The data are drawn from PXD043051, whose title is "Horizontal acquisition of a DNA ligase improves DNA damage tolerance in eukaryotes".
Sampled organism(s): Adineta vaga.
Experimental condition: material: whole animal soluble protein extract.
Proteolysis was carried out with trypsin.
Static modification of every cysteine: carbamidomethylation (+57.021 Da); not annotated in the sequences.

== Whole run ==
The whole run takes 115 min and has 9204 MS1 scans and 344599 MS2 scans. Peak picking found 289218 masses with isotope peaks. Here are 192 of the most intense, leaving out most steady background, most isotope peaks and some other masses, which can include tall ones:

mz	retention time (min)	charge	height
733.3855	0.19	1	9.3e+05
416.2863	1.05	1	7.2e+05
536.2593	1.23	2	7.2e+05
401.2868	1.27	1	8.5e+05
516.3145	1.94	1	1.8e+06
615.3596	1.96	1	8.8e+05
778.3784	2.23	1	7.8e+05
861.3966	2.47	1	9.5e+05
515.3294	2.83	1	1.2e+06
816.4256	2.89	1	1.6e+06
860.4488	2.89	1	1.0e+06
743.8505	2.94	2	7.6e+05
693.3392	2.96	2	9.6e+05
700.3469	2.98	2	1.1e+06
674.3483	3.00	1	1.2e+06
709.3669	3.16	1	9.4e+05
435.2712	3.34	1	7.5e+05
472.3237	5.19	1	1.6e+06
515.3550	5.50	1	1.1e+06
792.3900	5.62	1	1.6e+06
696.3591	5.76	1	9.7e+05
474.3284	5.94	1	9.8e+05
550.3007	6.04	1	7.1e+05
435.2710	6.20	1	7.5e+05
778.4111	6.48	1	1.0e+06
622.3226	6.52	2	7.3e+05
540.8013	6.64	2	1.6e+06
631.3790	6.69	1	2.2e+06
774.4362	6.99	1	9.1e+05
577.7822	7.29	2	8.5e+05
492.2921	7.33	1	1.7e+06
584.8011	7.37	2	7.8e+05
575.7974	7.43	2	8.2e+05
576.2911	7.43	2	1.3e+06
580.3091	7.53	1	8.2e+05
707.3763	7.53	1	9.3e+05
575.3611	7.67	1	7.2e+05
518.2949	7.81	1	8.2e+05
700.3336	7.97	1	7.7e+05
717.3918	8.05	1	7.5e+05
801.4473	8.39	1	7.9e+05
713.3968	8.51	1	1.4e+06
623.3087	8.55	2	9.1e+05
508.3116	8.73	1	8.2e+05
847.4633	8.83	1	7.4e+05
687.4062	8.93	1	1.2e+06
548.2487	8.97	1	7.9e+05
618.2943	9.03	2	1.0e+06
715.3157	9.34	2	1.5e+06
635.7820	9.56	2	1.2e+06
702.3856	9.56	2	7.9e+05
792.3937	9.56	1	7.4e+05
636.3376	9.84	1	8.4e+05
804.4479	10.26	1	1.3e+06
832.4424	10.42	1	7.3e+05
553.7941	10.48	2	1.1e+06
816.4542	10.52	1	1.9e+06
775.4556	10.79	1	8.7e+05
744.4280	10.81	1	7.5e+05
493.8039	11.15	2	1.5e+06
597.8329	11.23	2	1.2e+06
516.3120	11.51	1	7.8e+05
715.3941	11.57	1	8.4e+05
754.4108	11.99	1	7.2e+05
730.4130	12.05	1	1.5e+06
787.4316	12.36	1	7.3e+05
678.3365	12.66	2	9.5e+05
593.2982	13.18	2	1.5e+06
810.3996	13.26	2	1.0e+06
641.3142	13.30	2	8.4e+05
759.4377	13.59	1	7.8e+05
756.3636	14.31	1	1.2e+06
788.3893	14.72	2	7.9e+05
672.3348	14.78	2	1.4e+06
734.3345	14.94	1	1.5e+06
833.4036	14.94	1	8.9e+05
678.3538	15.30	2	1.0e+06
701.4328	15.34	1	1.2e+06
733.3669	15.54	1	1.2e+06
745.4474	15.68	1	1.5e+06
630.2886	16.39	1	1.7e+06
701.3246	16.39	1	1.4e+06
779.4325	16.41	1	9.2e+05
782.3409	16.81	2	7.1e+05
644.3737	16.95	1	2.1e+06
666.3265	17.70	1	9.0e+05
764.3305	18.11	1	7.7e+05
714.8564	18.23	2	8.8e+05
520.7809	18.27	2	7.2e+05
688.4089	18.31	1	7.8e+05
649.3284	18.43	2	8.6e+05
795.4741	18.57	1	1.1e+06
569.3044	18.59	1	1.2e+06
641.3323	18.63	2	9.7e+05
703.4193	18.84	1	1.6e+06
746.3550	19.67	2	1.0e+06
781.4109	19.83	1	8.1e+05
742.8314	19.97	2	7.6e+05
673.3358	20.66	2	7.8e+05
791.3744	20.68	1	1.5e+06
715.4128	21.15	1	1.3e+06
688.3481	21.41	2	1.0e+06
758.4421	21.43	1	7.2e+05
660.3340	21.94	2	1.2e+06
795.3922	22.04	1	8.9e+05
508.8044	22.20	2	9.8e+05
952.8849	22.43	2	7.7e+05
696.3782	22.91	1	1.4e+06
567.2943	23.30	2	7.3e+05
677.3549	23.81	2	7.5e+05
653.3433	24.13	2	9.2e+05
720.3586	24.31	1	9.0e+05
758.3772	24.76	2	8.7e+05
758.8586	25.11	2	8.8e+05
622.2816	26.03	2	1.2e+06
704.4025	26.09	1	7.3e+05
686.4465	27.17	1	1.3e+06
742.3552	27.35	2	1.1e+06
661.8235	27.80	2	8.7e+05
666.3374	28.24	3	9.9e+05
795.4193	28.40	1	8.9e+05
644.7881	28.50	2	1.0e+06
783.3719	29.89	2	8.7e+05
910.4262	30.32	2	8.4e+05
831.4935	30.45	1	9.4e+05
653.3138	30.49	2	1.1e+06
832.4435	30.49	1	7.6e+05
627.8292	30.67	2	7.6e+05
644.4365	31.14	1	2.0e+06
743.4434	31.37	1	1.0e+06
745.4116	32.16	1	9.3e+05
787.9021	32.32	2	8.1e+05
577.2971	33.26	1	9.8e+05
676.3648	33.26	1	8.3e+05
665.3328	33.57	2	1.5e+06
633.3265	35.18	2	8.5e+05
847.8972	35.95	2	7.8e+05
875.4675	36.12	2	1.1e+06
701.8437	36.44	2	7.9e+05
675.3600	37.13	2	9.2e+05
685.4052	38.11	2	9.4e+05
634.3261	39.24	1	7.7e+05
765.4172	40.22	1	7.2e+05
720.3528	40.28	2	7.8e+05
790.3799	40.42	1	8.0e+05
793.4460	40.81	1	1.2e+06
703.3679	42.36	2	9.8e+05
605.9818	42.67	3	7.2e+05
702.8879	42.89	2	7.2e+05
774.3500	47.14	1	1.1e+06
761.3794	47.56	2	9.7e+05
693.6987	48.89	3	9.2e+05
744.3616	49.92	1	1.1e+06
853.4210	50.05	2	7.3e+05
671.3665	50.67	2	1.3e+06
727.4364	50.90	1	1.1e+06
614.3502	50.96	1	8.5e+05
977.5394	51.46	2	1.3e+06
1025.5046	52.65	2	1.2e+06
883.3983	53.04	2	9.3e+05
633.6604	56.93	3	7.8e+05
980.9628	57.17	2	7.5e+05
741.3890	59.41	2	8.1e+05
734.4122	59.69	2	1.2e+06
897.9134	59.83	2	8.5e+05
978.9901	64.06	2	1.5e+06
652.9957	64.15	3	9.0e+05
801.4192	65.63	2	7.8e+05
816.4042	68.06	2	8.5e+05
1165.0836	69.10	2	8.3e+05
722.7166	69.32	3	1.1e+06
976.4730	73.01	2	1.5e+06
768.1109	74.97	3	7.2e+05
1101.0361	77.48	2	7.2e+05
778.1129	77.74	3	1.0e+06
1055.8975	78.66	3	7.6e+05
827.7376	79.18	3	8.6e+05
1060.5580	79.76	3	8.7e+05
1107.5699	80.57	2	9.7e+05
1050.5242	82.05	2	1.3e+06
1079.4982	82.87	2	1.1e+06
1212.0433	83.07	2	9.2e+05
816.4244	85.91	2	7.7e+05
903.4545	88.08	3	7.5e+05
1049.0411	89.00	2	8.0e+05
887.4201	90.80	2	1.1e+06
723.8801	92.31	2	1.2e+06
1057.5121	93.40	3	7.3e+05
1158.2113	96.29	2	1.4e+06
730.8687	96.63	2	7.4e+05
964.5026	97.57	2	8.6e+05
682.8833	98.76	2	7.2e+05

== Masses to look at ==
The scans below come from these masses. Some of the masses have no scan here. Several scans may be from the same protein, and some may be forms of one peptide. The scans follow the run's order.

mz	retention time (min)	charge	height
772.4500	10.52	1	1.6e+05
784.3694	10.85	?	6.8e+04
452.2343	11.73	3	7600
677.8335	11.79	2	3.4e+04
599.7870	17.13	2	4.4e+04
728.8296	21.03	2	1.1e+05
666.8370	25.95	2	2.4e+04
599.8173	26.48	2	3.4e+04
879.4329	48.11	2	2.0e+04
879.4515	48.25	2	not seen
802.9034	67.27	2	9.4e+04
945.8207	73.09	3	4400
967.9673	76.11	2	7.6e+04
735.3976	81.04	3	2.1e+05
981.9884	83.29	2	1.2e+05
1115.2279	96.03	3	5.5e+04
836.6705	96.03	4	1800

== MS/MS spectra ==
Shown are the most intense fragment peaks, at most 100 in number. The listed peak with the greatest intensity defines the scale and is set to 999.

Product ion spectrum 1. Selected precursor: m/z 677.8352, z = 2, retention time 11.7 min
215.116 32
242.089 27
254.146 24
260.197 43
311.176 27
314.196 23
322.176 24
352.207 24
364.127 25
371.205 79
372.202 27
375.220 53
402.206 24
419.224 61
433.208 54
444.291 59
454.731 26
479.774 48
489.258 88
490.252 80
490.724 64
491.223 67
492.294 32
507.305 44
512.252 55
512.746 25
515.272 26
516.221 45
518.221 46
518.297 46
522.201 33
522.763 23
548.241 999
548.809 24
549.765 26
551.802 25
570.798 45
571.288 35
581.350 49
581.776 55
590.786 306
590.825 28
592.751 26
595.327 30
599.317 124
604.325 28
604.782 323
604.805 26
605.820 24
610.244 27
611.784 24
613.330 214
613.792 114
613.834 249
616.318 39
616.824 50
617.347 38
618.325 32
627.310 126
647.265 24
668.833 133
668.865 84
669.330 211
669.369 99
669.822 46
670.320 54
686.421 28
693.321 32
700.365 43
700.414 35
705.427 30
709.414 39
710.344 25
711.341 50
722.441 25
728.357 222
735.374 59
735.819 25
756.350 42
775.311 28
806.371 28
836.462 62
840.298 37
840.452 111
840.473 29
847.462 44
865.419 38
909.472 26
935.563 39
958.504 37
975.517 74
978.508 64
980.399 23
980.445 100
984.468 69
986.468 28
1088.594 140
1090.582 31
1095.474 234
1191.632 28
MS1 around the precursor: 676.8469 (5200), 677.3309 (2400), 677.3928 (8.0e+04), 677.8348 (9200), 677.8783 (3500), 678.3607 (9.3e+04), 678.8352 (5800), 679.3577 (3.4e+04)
Interpretation: RVDVEEHDDIK
Certainty: 0.99
Source protein: Uncharacterized protein (EDS130_LOCUS531, A0A813MSP5, Adineta ricciae)
Annotated peaks: {"260.197": "y2", "375.220": "y3", "490.252": "y4", "627.310": "y5", "756.350": "y6", "984.468": "y8", "371.205": "b3", "599.317": "b5", "728.357": "b6", "865.419": "b7", "433.208": "b7 2+", "980.445": "b8", "490.724": "b8 2+", "1095.474": "b9", "548.241": "b9 2+", "604.782": "b10 2+", "590.786": "y10-H2O 2+", "710.344": "b6-H2O", "711.341": "b6-NH3", "700.365": "a6", "668.833": "prec-H2O 2+", "669.330": "prec-NH3 2+", "491.223": "b8 2+ 13C"}

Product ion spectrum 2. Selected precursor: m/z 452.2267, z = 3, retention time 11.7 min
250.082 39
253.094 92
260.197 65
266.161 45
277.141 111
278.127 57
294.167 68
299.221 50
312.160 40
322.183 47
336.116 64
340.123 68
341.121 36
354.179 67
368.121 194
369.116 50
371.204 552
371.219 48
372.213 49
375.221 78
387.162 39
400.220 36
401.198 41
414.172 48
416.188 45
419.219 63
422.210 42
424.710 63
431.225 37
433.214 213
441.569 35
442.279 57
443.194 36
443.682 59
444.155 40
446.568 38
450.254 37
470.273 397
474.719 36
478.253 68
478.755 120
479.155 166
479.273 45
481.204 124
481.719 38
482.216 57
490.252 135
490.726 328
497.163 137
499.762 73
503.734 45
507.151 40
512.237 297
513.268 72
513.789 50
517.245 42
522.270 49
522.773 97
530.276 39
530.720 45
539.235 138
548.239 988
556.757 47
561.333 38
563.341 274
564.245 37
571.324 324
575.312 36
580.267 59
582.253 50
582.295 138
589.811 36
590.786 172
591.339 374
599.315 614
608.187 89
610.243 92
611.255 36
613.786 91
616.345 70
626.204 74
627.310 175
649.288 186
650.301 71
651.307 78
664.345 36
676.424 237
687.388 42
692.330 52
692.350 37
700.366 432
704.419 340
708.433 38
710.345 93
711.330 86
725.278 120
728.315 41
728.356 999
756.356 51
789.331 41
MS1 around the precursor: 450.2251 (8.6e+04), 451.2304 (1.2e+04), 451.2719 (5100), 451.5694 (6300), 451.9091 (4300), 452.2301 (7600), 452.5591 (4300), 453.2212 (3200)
The same neutral mass as scan 1, in a different charge state and at about the same time. The peaks in common include scan 1's b7 2+, b8 2+, b9 2+, y2, y3, y4, y5 and y6.
Interpretation: RVDVEEHDDIK
Certainty: 0.99
Source protein: Uncharacterized protein (EDS130_LOCUS531, A0A813MSP5, Adineta ricciae)
Annotated peaks: {"260.197": "y2", "375.221": "y3", "490.252": "y4", "627.310": "y5", "756.356": "y6", "371.204": "b3", "470.273": "b4", "599.315": "b5", "728.356": "b6", "433.214": "b7 2+", "490.726": "b8 2+", "548.239": "b9 2+", "354.179": "b3-NH3", "582.295": "b5-NH3", "710.345": "b6-H2O", "711.330": "b6-NH3", "481.719": "b8-H2O 2+", "482.216": "b8-NH3 2+", "539.235": "b9-H2O 2+", "442.279": "a4", "571.324": "a5", "700.366": "a6", "253.094": "int HD", "368.121": "int HDD", "481.204": "int HDDI", "497.163": "int EHDD"}
Apparently also in the isolation window: HRPSIIHDSYK (3+), giving b2 294.167, b4 478.253, y4 512.237, b5 591.339, b6 704.419

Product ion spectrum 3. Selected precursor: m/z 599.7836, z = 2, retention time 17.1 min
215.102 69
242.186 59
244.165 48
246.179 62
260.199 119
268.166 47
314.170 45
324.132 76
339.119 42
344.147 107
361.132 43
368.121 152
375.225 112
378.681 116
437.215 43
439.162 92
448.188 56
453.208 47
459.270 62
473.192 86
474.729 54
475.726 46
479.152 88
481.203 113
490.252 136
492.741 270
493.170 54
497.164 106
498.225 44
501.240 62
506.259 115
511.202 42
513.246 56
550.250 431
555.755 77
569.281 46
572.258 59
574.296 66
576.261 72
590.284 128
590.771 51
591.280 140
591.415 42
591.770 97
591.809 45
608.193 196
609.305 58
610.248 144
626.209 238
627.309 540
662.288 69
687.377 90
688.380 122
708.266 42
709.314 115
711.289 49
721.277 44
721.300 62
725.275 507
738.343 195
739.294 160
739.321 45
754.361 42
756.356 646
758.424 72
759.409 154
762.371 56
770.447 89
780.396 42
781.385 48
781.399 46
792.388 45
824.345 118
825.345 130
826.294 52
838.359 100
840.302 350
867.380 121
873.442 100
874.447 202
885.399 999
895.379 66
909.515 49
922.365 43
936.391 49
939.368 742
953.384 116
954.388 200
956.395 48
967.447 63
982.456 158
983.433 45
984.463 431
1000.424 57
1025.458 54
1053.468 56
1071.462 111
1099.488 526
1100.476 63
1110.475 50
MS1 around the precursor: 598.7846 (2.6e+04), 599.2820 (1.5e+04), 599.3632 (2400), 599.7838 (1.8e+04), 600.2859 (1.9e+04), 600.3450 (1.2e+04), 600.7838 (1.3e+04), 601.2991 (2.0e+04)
Compared with scan 1, the neutral mass is about 156.10 Da lighter. Recurring here: scan 1's y2, y3, y4, y5, y6 and y8. Shifted by that mass: that scan's b3 to 215.102 (b2 here), b6 to 572.258 (b5 here), b7 to 709.314 (b6 here), b8 to 824.345 (b7 here), b9 to 939.368 (b8 here).
Interpretation: VDVEEHDDIK
Certainty: 0.99
Source protein: Uncharacterized protein (EDS130_LOCUS531, A0A813MSP5, Adineta ricciae)
Annotated peaks: {"260.199": "y2", "375.225": "y3", "490.252": "y4", "627.309": "y5", "756.356": "y6", "378.681": "y6 2+", "885.399": "y7", "984.463": "y8", "492.741": "y8 2+", "1099.488": "y9", "550.250": "y9 2+", "215.102": "b2", "314.170": "b3", "572.258": "b5", "709.314": "b6", "824.345": "b7", "939.368": "b8", "242.186": "y2-H2O", "609.305": "y5-H2O", "738.343": "y6-H2O", "739.321": "y6-NH3", "867.380": "y7-H2O", "967.447": "y8-NH3", "590.771": "prec-H2O 2+", "591.280": "prec-NH3 2+", "344.147": "int DVE", "368.121": "int HDD", "473.192": "int DVEE", "481.203": "int HDDI", "497.164": "int EHDD"}
Apparently also in the isolation window: ADHDALDVANR (2+), giving b3 324.132, y4 459.270, y5 574.296, y6 687.377, y8 873.442

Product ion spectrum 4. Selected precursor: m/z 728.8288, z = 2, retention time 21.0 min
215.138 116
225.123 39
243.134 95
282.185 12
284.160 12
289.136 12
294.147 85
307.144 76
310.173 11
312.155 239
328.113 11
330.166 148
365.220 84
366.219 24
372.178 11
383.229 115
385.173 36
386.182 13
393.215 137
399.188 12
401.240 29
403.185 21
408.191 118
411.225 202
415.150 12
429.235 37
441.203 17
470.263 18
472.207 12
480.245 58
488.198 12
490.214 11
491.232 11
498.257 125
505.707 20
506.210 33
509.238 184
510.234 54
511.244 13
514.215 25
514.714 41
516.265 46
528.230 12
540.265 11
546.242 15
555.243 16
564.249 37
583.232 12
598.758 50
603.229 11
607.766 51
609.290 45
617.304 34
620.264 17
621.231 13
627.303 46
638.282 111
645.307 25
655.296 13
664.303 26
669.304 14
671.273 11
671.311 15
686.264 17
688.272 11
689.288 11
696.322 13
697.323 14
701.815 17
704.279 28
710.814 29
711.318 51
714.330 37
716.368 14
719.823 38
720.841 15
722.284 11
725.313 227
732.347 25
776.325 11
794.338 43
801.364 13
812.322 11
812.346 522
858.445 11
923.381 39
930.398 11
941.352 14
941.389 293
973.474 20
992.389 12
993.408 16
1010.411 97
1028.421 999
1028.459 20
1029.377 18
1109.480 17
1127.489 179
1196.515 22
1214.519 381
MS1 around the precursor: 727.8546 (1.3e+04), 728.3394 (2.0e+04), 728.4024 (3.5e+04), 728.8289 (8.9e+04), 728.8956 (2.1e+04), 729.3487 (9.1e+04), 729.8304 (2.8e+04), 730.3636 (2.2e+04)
Interpretation: EISVSESSETTCK
Certainty: 0.99
Source protein: Uncharacterized protein (EDS130_LOCUS531, A0A813MSP5, Adineta ricciae)
Annotated peaks: {"307.144": "y2", "408.191": "y3", "509.238": "y4", "638.282": "y5", "725.313": "y6", "812.346": "y7", "941.389": "y8", "1028.421": "y9", "514.714": "y9 2+", "1127.489": "y10", "564.249": "y10 2+", "1214.519": "y11", "607.766": "y11 2+", "664.303": "y12 2+", "243.134": "b2", "330.166": "b3", "429.235": "b4", "516.265": "b5", "645.307": "b6", "732.347": "b7", "491.232": "y4-H2O", "794.338": "y7-H2O", "923.381": "y8-H2O", "1010.411": "y9-H2O", "505.707": "y9-H2O 2+", "1109.480": "y10-H2O", "555.243": "y10-H2O 2+", "1196.515": "y11-H2O", "598.758": "y11-H2O 2+", "655.296": "y12-H2O 2+", "225.123": "b2-H2O", "312.155": "b3-H2O", "411.225": "b4-H2O", "498.257": "b5-H2O", "627.303": "b6-H2O", "714.330": "b7-H2O", "801.364": "b8-H2O", "930.398": "b9-H2O", "215.138": "a2", "401.240": "a4", "719.823": "prec-H2O 2+", "403.185": "int SVSE"}

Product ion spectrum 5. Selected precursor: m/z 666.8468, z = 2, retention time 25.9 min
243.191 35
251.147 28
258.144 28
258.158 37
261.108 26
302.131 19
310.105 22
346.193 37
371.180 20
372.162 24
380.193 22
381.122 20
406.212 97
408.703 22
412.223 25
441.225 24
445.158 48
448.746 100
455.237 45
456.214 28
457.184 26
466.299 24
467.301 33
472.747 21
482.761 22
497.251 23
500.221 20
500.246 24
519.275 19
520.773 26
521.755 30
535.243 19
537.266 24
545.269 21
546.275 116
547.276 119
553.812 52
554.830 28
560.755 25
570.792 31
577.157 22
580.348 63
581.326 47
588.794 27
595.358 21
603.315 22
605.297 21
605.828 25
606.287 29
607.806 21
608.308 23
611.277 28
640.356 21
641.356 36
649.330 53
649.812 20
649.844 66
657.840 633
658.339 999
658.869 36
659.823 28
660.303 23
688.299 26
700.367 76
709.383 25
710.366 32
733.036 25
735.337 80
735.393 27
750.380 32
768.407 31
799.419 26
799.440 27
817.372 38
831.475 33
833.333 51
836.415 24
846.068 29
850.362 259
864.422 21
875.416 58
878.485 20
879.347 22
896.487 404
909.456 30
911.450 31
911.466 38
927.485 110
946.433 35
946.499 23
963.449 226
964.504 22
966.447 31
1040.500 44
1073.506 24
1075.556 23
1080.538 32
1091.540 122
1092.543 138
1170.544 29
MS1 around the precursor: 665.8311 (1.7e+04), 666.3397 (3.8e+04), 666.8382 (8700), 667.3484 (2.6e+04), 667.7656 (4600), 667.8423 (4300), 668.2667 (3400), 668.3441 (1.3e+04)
Interpretation: QIKLDEAEMQK
Certainty: 0.99
Source protein: Uncharacterized protein (EDS130_LOCUS531, A0A813MSP5, Adineta ricciae)
Annotated peaks: {"406.212": "y3", "606.287": "y5", "735.337": "y6", "850.362": "y7", "963.449": "y8", "1091.540": "y9", "546.275": "y9 2+", "927.485": "b8", "258.144": "y2-NH3", "833.333": "y7-NH3", "946.433": "y8-NH3", "537.266": "y9-H2O 2+", "466.299": "b4-NH3", "580.348": "b5-H2O", "581.326": "b5-NH3", "709.383": "b6-H2O", "710.366": "b6-NH3", "455.237": "b8-H2O 2+", "1040.500": "b9-H2O", "657.840": "prec-H2O 2+", "658.339": "prec-NH3 2+", "445.158": "int DEAE", "1092.543": "y9 13C"}

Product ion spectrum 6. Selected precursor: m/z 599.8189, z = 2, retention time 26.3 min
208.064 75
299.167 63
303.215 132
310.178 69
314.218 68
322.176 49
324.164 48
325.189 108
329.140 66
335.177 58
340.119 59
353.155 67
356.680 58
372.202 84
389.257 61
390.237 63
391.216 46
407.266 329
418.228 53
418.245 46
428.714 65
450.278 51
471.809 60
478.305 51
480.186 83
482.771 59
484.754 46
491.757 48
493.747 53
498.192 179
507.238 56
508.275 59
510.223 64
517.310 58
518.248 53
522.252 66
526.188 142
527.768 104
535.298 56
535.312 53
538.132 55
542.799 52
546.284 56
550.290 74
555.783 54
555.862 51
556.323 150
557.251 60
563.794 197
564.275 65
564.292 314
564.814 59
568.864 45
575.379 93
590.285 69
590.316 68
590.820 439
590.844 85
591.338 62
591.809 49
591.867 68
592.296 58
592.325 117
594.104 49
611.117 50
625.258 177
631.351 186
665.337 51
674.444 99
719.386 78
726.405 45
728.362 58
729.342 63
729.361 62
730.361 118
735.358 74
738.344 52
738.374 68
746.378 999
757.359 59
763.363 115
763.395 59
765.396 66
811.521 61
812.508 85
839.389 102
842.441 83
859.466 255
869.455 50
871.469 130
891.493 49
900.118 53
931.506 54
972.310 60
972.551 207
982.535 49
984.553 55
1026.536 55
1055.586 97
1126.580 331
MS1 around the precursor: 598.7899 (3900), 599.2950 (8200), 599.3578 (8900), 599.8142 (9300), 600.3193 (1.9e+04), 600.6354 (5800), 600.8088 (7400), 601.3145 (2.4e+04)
Interpretation: no peptide assigned

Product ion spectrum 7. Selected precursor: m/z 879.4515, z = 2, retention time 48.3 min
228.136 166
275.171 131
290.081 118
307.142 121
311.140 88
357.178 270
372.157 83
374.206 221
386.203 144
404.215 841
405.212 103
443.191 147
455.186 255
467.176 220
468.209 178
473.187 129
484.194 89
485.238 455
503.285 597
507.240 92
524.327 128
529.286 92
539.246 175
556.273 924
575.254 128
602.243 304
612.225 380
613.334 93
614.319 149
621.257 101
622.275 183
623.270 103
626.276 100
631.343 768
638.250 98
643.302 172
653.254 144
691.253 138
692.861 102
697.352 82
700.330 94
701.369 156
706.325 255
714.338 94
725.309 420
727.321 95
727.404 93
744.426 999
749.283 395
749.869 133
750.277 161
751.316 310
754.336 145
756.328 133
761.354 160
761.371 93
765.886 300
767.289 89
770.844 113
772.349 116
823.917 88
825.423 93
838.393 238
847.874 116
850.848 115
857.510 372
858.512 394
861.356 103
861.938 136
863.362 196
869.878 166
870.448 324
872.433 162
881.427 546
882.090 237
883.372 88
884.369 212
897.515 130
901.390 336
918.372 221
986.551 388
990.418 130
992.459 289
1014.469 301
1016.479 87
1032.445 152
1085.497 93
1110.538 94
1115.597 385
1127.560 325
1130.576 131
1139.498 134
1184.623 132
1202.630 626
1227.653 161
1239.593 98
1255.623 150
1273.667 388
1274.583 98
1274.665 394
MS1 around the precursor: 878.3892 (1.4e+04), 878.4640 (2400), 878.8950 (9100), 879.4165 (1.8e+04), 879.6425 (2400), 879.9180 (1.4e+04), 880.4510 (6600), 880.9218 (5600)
Interpretation: LNEQASEEILQVEQK
Certainty: 0.99
Source protein: Uncharacterized protein (EDS130_LOCUS531, A0A813MSP5, Adineta ricciae)
Annotated peaks: {"275.171": "y2", "404.215": "y3", "503.285": "y4", "631.343": "y5", "744.426": "y6", "857.510": "y7", "986.551": "y8", "1115.597": "y9", "1202.630": "y10", "1273.667": "y11", "701.369": "y12 2+", "765.886": "y13 2+", "228.136": "b2", "357.178": "b3", "485.238": "b4", "556.273": "b5", "643.302": "b6", "772.349": "b7", "901.390": "b8", "1014.469": "b9", "1127.560": "b10", "1255.623": "b11", "386.203": "y3-H2O", "613.334": "y5-H2O", "614.319": "y5-NH3", "727.404": "y6-NH3", "1184.623": "y10-H2O", "468.209": "b4-NH3", "539.246": "b5-NH3", "626.276": "b6-NH3", "754.336": "b7-H2O", "883.372": "b8-H2O", "884.369": "b8-NH3", "1110.538": "b10-NH3", "870.448": "prec-H2O 2+", "443.191": "int NEQA", "858.512": "y7 13C", "1274.665": "y11 13C"}

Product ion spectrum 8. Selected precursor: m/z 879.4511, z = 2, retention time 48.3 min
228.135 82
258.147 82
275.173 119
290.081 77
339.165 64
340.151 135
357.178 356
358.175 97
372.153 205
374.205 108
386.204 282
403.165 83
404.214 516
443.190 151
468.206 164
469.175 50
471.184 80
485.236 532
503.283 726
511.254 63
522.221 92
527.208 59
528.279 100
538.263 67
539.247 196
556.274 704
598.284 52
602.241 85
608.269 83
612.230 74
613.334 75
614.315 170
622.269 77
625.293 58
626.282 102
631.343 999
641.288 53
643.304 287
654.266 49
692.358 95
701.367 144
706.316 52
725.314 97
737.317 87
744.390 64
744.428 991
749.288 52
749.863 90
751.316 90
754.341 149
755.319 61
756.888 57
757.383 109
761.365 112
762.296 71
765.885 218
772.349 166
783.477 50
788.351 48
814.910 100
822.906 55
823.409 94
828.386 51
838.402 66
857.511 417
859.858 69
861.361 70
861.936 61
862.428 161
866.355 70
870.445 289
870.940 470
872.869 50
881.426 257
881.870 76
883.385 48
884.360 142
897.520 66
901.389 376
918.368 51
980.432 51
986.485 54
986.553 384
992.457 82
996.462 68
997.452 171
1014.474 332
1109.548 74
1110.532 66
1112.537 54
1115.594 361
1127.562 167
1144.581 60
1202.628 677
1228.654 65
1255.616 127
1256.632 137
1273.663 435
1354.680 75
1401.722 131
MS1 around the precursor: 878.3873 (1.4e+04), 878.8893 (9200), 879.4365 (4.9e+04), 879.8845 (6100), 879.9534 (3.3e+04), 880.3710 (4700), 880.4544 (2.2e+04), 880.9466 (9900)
Same precursor as scan 7 and at about the same time. Recurring here: that scan's y6, y7, y8, y9, y10, y11, y12 2+ and y13 2+.
Interpretation: LNEQASEEILQVEQK
Certainty: 0.99
Source protein: Uncharacterized protein (EDS130_LOCUS531, A0A813MSP5, Adineta ricciae)
Annotated peaks: {"275.173": "y2", "404.214": "y3", "503.283": "y4", "631.343": "y5", "744.428": "y6", "857.511": "y7", "986.553": "y8", "1115.594": "y9", "1202.628": "y10", "1273.663": "y11", "1401.722": "y12", "701.367": "y12 2+", "765.885": "y13 2+", "822.906": "y14 2+", "228.135": "b2", "357.178": "b3", "485.236": "b4", "556.274": "b5", "643.304": "b6", "772.349": "b7", "901.389": "b8", "1014.474": "b9", "1127.562": "b10", "1255.616": "b11", "1354.680": "b12", "258.147": "y2-NH3", "386.204": "y3-H2O", "613.334": "y5-H2O", "614.315": "y5-NH3", "1256.632": "y11-NH3", "692.358": "y12-H2O 2+", "756.888": "y13-H2O 2+", "339.165": "b3-H2O", "340.151": "b3-NH3", "468.206": "b4-NH3", "538.263": "b5-H2O", "539.247": "b5-NH3", "625.293": "b6-H2O", "626.282": "b6-NH3", "754.341": "b7-H2O", "755.319": "b7-NH3", "883.385": "b8-H2O", "884.360": "b8-NH3", "996.462": "b9-H2O", "997.452": "b9-NH3", "1109.548": "b10-H2O", "1110.532": "b10-NH3", "528.279": "a5", "986.485": "a9", "870.445": "prec-H2O 2+", "870.940": "prec-NH3 2+", "372.153": "int NEQ", "443.190": "int NEQA", "823.409": "y14 2+ 13C"}

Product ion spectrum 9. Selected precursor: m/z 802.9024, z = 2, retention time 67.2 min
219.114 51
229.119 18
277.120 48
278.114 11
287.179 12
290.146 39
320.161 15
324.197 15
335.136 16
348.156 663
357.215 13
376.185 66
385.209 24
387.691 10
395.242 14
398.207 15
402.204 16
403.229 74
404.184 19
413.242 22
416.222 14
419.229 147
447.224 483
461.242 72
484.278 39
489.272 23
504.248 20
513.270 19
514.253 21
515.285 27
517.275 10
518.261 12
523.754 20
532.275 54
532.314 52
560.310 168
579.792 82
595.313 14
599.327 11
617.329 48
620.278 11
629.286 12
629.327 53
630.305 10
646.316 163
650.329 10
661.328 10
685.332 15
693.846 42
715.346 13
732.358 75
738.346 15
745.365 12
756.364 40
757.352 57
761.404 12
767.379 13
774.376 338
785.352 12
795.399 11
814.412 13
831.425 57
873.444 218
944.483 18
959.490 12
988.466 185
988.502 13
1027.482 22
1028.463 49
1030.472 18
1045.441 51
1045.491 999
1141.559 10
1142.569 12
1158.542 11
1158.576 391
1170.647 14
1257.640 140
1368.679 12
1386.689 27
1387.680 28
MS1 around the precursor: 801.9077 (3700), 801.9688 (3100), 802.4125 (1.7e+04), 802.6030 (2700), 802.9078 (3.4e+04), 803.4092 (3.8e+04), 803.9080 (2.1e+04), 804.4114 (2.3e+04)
Interpretation: AFEVIGDVQNEIDR
Certainty: 0.99
Source protein: Uncharacterized protein (EDS130_LOCUS531, A0A813MSP5, Adineta ricciae)
Annotated peaks: {"290.146": "y2", "403.229": "y3", "532.275": "y4", "646.316": "y5", "774.376": "y6", "873.444": "y7", "988.466": "y8", "1045.491": "y9", "1158.576": "y10", "579.792": "y10 2+", "1257.640": "y11", "629.327": "y11 2+", "1386.689": "y12", "693.846": "y12 2+", "767.379": "y13 2+", "219.114": "b2", "348.156": "b3", "447.224": "b4", "560.310": "b5", "617.329": "b6", "732.358": "b7", "831.425": "b8", "959.490": "b9", "629.286": "y5-NH3", "756.364": "y6-H2O", "757.352": "y6-NH3", "1027.482": "y9-H2O", "1028.463": "y9-NH3", "1141.559": "y10-NH3", "1368.679": "y12-H2O", "685.332": "y12-NH3 2+", "320.161": "a3", "419.229": "a4", "532.314": "a5", "229.119": "int EV", "277.120": "int FE", "376.185": "int FEV", "385.209": "int VIGD", "489.272": "int FEVI", "1142.569": "y10-NH3 13C"}

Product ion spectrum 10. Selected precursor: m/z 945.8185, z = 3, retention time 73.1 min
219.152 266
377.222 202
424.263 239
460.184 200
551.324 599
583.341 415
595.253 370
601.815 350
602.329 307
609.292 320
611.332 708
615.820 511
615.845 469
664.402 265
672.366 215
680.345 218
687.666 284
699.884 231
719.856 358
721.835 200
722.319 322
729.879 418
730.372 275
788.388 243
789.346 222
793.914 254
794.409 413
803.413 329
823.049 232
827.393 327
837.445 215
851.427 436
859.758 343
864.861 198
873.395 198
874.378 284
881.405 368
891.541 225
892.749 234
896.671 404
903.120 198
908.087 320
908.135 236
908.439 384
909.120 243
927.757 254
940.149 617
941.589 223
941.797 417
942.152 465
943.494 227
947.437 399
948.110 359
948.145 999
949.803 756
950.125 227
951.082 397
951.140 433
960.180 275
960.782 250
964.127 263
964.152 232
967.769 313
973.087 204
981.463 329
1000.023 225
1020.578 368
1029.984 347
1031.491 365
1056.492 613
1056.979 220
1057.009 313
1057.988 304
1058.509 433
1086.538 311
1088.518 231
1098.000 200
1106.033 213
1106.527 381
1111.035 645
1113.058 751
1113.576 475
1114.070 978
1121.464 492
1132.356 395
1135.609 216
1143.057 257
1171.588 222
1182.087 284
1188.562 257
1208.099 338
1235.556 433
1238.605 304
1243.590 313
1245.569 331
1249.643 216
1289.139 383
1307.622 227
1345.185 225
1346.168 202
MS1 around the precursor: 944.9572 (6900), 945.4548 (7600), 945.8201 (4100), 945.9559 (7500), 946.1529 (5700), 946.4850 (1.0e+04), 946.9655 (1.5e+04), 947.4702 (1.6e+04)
Interpretation: VFLNHPQLSGHLDQNDENILQYLK
Certainty: 0.99
Source protein: Uncharacterized protein (EDS130_LOCUS531, A0A813MSP5, Adineta ricciae)
Annotated peaks: {"551.324": "y4", "664.402": "y5", "891.541": "y7", "1020.578": "y8", "1135.609": "y9", "1249.643": "y10", "803.413": "y13 2+", "1113.058": "y19 2+", "1238.605": "y21 2+", "611.332": "b5", "615.820": "b11 2+", "672.366": "b12 2+", "729.879": "b13 2+", "793.914": "b14 2+", "908.439": "b16 2+", "1029.984": "b18 2+", "1086.538": "b19 2+", "1143.057": "b20 2+", "1345.185": "b23 2+", "680.345": "y11-H2O 2+", "794.409": "y13-H2O 2+", "219.152": "a2", "583.341": "a5", "940.149": "prec-NH3 3+"}

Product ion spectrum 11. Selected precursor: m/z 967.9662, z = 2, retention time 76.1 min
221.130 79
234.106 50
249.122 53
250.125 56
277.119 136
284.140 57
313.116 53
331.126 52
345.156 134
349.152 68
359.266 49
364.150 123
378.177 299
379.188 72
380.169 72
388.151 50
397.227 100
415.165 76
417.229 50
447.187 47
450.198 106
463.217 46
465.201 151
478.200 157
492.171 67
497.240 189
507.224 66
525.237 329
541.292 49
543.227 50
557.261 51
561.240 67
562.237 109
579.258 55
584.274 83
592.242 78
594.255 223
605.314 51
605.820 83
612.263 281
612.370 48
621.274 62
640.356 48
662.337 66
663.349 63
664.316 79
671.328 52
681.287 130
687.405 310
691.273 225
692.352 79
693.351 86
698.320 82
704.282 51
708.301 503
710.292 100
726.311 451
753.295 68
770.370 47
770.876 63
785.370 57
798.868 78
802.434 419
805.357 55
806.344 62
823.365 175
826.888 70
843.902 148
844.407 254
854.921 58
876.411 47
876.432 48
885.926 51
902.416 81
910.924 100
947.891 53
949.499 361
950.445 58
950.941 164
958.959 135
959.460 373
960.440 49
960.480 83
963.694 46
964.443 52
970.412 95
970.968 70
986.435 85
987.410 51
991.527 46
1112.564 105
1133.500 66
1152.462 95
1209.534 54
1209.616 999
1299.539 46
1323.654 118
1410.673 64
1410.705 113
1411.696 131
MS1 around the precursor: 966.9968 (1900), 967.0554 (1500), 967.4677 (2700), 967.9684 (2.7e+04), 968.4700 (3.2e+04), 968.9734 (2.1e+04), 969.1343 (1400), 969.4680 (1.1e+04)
Interpretation: FTFDTNPYFDNDVIVK
Certainty: 0.99
Source protein: a variant or close relative of Uncharacterized protein (EDS130_LOCUS531, A0A813MSP5, Adineta ricciae)
Annotated peaks: {"359.266": "y3", "687.405": "y6", "802.434": "y7", "949.499": "y8", "1112.564": "y9", "1209.616": "y10", "605.314": "y10 2+", "1323.654": "y11", "662.337": "y11 2+", "770.370": "y13 2+", "843.902": "y14 2+", "249.122": "b2", "612.263": "b5", "726.311": "b6", "823.365": "b7", "986.435": "b8", "1133.500": "b9", "885.926": "y15-NH3 2+", "378.177": "b3-H2O", "594.255": "b5-H2O", "708.301": "b6-H2O", "805.357": "b7-H2O", "806.344": "b7-NH3", "221.130": "a2", "584.274": "a5", "698.320": "a6", "958.959": "prec-H2O 2+", "959.460": "prec-NH3 2+", "313.116": "int DTN-H2O", "331.126": "int DTN", "364.150": "int TFD", "465.201": "int TFDT", "492.171": "int FDND", "770.876": "y13 2+ 13C", "844.407": "y14 2+ 13C"}

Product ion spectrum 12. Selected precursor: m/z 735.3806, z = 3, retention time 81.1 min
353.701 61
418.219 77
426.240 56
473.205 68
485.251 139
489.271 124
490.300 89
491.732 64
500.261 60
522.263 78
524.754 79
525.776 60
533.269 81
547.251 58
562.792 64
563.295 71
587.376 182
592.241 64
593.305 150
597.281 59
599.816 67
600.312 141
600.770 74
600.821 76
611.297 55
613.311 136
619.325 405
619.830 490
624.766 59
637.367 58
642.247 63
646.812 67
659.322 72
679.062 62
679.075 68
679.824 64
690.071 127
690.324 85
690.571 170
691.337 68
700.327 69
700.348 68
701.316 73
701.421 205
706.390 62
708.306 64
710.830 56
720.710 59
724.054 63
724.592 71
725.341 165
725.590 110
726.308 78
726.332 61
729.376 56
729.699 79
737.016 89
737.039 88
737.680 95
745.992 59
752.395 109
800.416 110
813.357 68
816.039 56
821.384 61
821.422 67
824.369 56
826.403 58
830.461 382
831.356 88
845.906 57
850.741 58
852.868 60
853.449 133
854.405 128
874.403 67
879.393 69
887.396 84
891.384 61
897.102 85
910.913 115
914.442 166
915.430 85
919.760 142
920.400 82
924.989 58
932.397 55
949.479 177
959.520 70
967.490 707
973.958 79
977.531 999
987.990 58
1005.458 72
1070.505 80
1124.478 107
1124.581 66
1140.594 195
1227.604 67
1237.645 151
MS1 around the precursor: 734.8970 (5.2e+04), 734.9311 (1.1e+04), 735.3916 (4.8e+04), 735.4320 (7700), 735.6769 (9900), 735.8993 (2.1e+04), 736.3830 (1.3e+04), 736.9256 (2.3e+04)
Interpretation: unassigned

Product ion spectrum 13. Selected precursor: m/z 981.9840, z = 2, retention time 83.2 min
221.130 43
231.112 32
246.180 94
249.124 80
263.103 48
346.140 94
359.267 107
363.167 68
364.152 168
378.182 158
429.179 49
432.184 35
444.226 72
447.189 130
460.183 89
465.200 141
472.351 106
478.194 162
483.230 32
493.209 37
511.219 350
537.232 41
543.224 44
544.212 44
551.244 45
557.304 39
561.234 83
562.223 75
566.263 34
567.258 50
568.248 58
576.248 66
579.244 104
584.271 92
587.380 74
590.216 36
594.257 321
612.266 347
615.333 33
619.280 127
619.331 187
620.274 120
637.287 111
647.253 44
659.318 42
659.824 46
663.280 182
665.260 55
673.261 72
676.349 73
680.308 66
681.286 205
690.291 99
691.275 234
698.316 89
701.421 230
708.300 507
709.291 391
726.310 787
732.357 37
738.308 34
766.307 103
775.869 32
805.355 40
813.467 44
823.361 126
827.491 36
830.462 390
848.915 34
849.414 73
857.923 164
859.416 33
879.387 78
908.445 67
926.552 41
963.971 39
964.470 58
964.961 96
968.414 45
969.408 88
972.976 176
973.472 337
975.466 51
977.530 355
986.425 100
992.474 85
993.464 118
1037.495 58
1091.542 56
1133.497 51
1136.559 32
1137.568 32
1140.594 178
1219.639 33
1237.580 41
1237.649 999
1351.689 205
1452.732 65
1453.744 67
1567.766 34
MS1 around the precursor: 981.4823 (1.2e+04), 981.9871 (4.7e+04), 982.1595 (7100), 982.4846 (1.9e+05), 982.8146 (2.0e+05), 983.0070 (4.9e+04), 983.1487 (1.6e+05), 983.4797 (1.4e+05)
Interpretation: unknown

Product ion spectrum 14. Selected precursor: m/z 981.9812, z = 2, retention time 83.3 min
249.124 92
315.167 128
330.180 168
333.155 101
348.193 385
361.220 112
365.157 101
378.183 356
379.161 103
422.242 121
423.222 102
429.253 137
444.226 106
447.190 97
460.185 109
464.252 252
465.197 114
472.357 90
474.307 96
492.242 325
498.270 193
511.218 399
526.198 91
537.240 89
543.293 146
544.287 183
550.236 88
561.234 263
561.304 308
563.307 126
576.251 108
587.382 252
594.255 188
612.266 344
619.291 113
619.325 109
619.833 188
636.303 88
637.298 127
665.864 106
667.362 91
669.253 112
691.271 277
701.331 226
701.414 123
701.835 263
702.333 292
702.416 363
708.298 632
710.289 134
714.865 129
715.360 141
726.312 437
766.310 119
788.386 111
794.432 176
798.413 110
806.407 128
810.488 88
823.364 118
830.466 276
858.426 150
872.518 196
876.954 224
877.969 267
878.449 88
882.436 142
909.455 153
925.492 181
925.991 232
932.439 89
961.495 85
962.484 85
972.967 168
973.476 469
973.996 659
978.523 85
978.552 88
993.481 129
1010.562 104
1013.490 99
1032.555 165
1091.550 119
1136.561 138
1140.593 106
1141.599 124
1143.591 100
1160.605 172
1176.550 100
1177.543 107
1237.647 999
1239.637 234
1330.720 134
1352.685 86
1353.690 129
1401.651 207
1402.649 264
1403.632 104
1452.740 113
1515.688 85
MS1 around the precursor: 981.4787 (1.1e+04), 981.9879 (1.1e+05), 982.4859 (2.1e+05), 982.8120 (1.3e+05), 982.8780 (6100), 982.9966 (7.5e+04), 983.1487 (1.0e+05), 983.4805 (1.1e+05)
Interpretation: no peptide assigned

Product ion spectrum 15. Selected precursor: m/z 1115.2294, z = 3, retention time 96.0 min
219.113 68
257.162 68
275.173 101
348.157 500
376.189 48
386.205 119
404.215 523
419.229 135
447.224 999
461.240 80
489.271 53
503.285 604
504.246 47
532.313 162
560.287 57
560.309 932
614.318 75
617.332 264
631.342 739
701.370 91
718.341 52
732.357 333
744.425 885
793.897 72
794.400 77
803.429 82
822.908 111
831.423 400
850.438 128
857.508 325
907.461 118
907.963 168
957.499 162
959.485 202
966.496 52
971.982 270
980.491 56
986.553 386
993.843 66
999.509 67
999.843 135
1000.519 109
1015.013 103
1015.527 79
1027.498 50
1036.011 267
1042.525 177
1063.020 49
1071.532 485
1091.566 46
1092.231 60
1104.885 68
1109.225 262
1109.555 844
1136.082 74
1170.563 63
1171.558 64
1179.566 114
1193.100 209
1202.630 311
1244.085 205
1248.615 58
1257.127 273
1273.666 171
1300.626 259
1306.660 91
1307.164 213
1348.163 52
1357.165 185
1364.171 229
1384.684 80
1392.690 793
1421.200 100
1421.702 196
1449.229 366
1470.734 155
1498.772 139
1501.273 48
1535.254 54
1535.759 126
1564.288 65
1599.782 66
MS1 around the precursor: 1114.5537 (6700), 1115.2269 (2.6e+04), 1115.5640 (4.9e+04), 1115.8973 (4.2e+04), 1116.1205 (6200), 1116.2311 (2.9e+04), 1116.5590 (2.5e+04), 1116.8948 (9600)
Compared with scan 7, the neutral mass is about 1585.78 Da heavier. The peaks in common include that scan's y4, y5, y6, y7, y8, y10, y11 and y12 2+.
Interpretation: AFEVIGDVQNEIDRLNEQASEEILQVEQK
Certainty: 0.99
Source protein: Uncharacterized protein (EDS130_LOCUS531, A0A813MSP5, Adineta ricciae)
Annotated peaks: {"275.173": "y2", "404.215": "y3", "503.285": "y4", "631.342": "y5", "744.425": "y6", "857.508": "y7", "986.553": "y8", "1202.630": "y10", "1273.666": "y11", "701.370": "y12 2+", "822.908": "y14 2+", "957.499": "y16 2+", "1015.013": "y17 2+", "1136.082": "y19 2+", "1193.100": "y20 2+", "1257.127": "y21 2+", "1306.660": "y22 2+", "1364.171": "y23 2+", "1392.690": "y24 2+", "1449.229": "y25 2+", "1498.772": "y26 2+", "999.509": "y26 3+", "1042.525": "y27 3+", "219.113": "b2", "348.157": "b3", "447.224": "b4", "560.309": "b5", "617.332": "b6", "732.357": "b7", "831.423": "b8", "959.485": "b9", "793.897": "b14 2+", "850.438": "b15 2+", "907.461": "b16 2+", "971.982": "b17 2+", "1036.011": "b18 2+", "1071.532": "b19 2+", "1179.566": "b21 2+", "1244.085": "b22 2+", "1300.626": "b23 2+", "1357.165": "b24 2+", "1421.200": "b25 2+", "1470.734": "b26 2+", "1535.254": "b27 2+", "257.162": "y2-H2O", "386.205": "y3-H2O", "614.318": "y5-NH3", "1384.684": "y12-NH3", "1248.615": "y21-NH3 2+", "1027.498": "b18-NH3 2+", "1063.020": "b19-NH3 2+", "1170.563": "b21-H2O 2+", "1348.163": "b24-H2O 2+", "419.229": "a4", "532.313": "a5", "803.429": "a8", "1109.225": "prec-H2O 3+", "1109.555": "prec-NH3 3+", "376.189": "int FEV", "489.271": "int FEVI", "794.400": "b14 2+ 13C", "907.963": "b16 2+ 13C", "999.843": "y26 3+ 13C", "1307.164": "y22 2+ 13C", "1421.702": "b25 2+ 13C", "1535.759": "b27 2+ 13C"}

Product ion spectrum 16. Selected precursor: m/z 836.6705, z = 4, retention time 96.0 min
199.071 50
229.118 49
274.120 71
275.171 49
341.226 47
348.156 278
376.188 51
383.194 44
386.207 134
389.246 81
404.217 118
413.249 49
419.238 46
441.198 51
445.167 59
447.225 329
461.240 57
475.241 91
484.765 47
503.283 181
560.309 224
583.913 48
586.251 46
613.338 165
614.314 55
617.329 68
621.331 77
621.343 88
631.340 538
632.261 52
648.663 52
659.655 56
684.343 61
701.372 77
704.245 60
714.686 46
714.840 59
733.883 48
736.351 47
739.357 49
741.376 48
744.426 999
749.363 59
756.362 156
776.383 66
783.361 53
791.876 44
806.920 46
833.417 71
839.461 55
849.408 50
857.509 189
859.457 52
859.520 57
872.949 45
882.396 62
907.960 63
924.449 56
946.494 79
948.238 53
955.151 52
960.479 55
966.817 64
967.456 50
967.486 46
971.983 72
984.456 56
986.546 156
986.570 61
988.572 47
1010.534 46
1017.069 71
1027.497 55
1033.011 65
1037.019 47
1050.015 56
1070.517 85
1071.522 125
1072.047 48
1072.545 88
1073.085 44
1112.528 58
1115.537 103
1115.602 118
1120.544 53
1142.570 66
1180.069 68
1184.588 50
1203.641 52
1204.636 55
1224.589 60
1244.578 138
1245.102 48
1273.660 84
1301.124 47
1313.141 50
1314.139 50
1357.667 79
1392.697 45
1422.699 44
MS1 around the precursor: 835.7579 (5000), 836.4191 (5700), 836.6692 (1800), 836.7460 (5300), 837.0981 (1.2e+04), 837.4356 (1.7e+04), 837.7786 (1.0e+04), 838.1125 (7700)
The same neutral mass as scan 15, in a different charge state and at about the same time. Shared peaks include that scan's y4, y5, y6, y7, y8, y11, y12 2+ and y24 2+.
Interpretation: AFEVIGDVQNEIDRLNEQASEEILQVEQK
Certainty: 0.99
Source protein: Uncharacterized protein (EDS130_LOCUS531, A0A813MSP5, Adineta ricciae)
Annotated peaks: {"275.171": "y2", "404.217": "y3", "503.283": "y4", "631.340": "y5", "744.426": "y6", "857.509": "y7", "986.546": "y8", "1115.602": "y9", "1273.660": "y11", "701.372": "y12 2+", "1392.697": "y24 2+", "348.156": "b3", "447.225": "b4", "560.309": "b5", "617.329": "b6", "971.983": "b17 2+", "1071.522": "b19 2+", "386.207": "y3-H2O", "613.338": "y5-H2O", "614.314": "y5-NH3", "484.765": "y8-H2O 2+", "1184.588": "y20-NH3 2+", "1027.497": "b18-NH3 2+", "229.118": "int EV", "376.188": "int FEV"}

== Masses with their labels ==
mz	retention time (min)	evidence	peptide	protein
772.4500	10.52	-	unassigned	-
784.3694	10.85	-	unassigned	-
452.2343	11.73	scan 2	RVDVEEHDDIK	Uncharacterized protein (A0A813MSP5)
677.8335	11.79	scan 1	RVDVEEHDDIK	Uncharacterized protein (A0A813MSP5)
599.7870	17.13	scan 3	VDVEEHDDIK	Uncharacterized protein (A0A813MSP5)
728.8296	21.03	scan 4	EISVSESSETTCK	Uncharacterized protein (A0A813MSP5)
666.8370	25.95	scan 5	QIKLDEAEMQK	Uncharacterized protein (A0A813MSP5)
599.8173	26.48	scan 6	unassigned	-
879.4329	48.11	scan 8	LNEQASEEILQVEQK	Uncharacterized protein (A0A813MSP5)
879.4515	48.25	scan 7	LNEQASEEILQVEQK	Uncharacterized protein (A0A813MSP5)
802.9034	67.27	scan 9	AFEVIGDVQNEIDR	Uncharacterized protein (A0A813MSP5)
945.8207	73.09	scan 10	VFLNHPQLSGHLDQNDENILQYLK	Uncharacterized protein (A0A813MSP5)
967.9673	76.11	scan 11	FTFDTNPYFDNDVIVK	a variant or close relative of Uncharacterized protein (A0A813MSP5)
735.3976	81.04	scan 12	unassigned	-
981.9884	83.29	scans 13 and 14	unassigned	-
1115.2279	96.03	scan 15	AFEVIGDVQNEIDRLNEQASEEILQVEQK	Uncharacterized protein (A0A813MSP5)
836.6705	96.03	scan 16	AFEVIGDVQNEIDRLNEQASEEILQVEQK	Uncharacterized protein (A0A813MSP5)

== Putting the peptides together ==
- Scans 1, 2, 3, 4, 5, 7, 8, 9, 10, 11, 15 and 16: 9 peptides of Uncharacterized protein (EDS130_LOCUS531, A0A813MSP5, Adineta ricciae) or of its close relatives.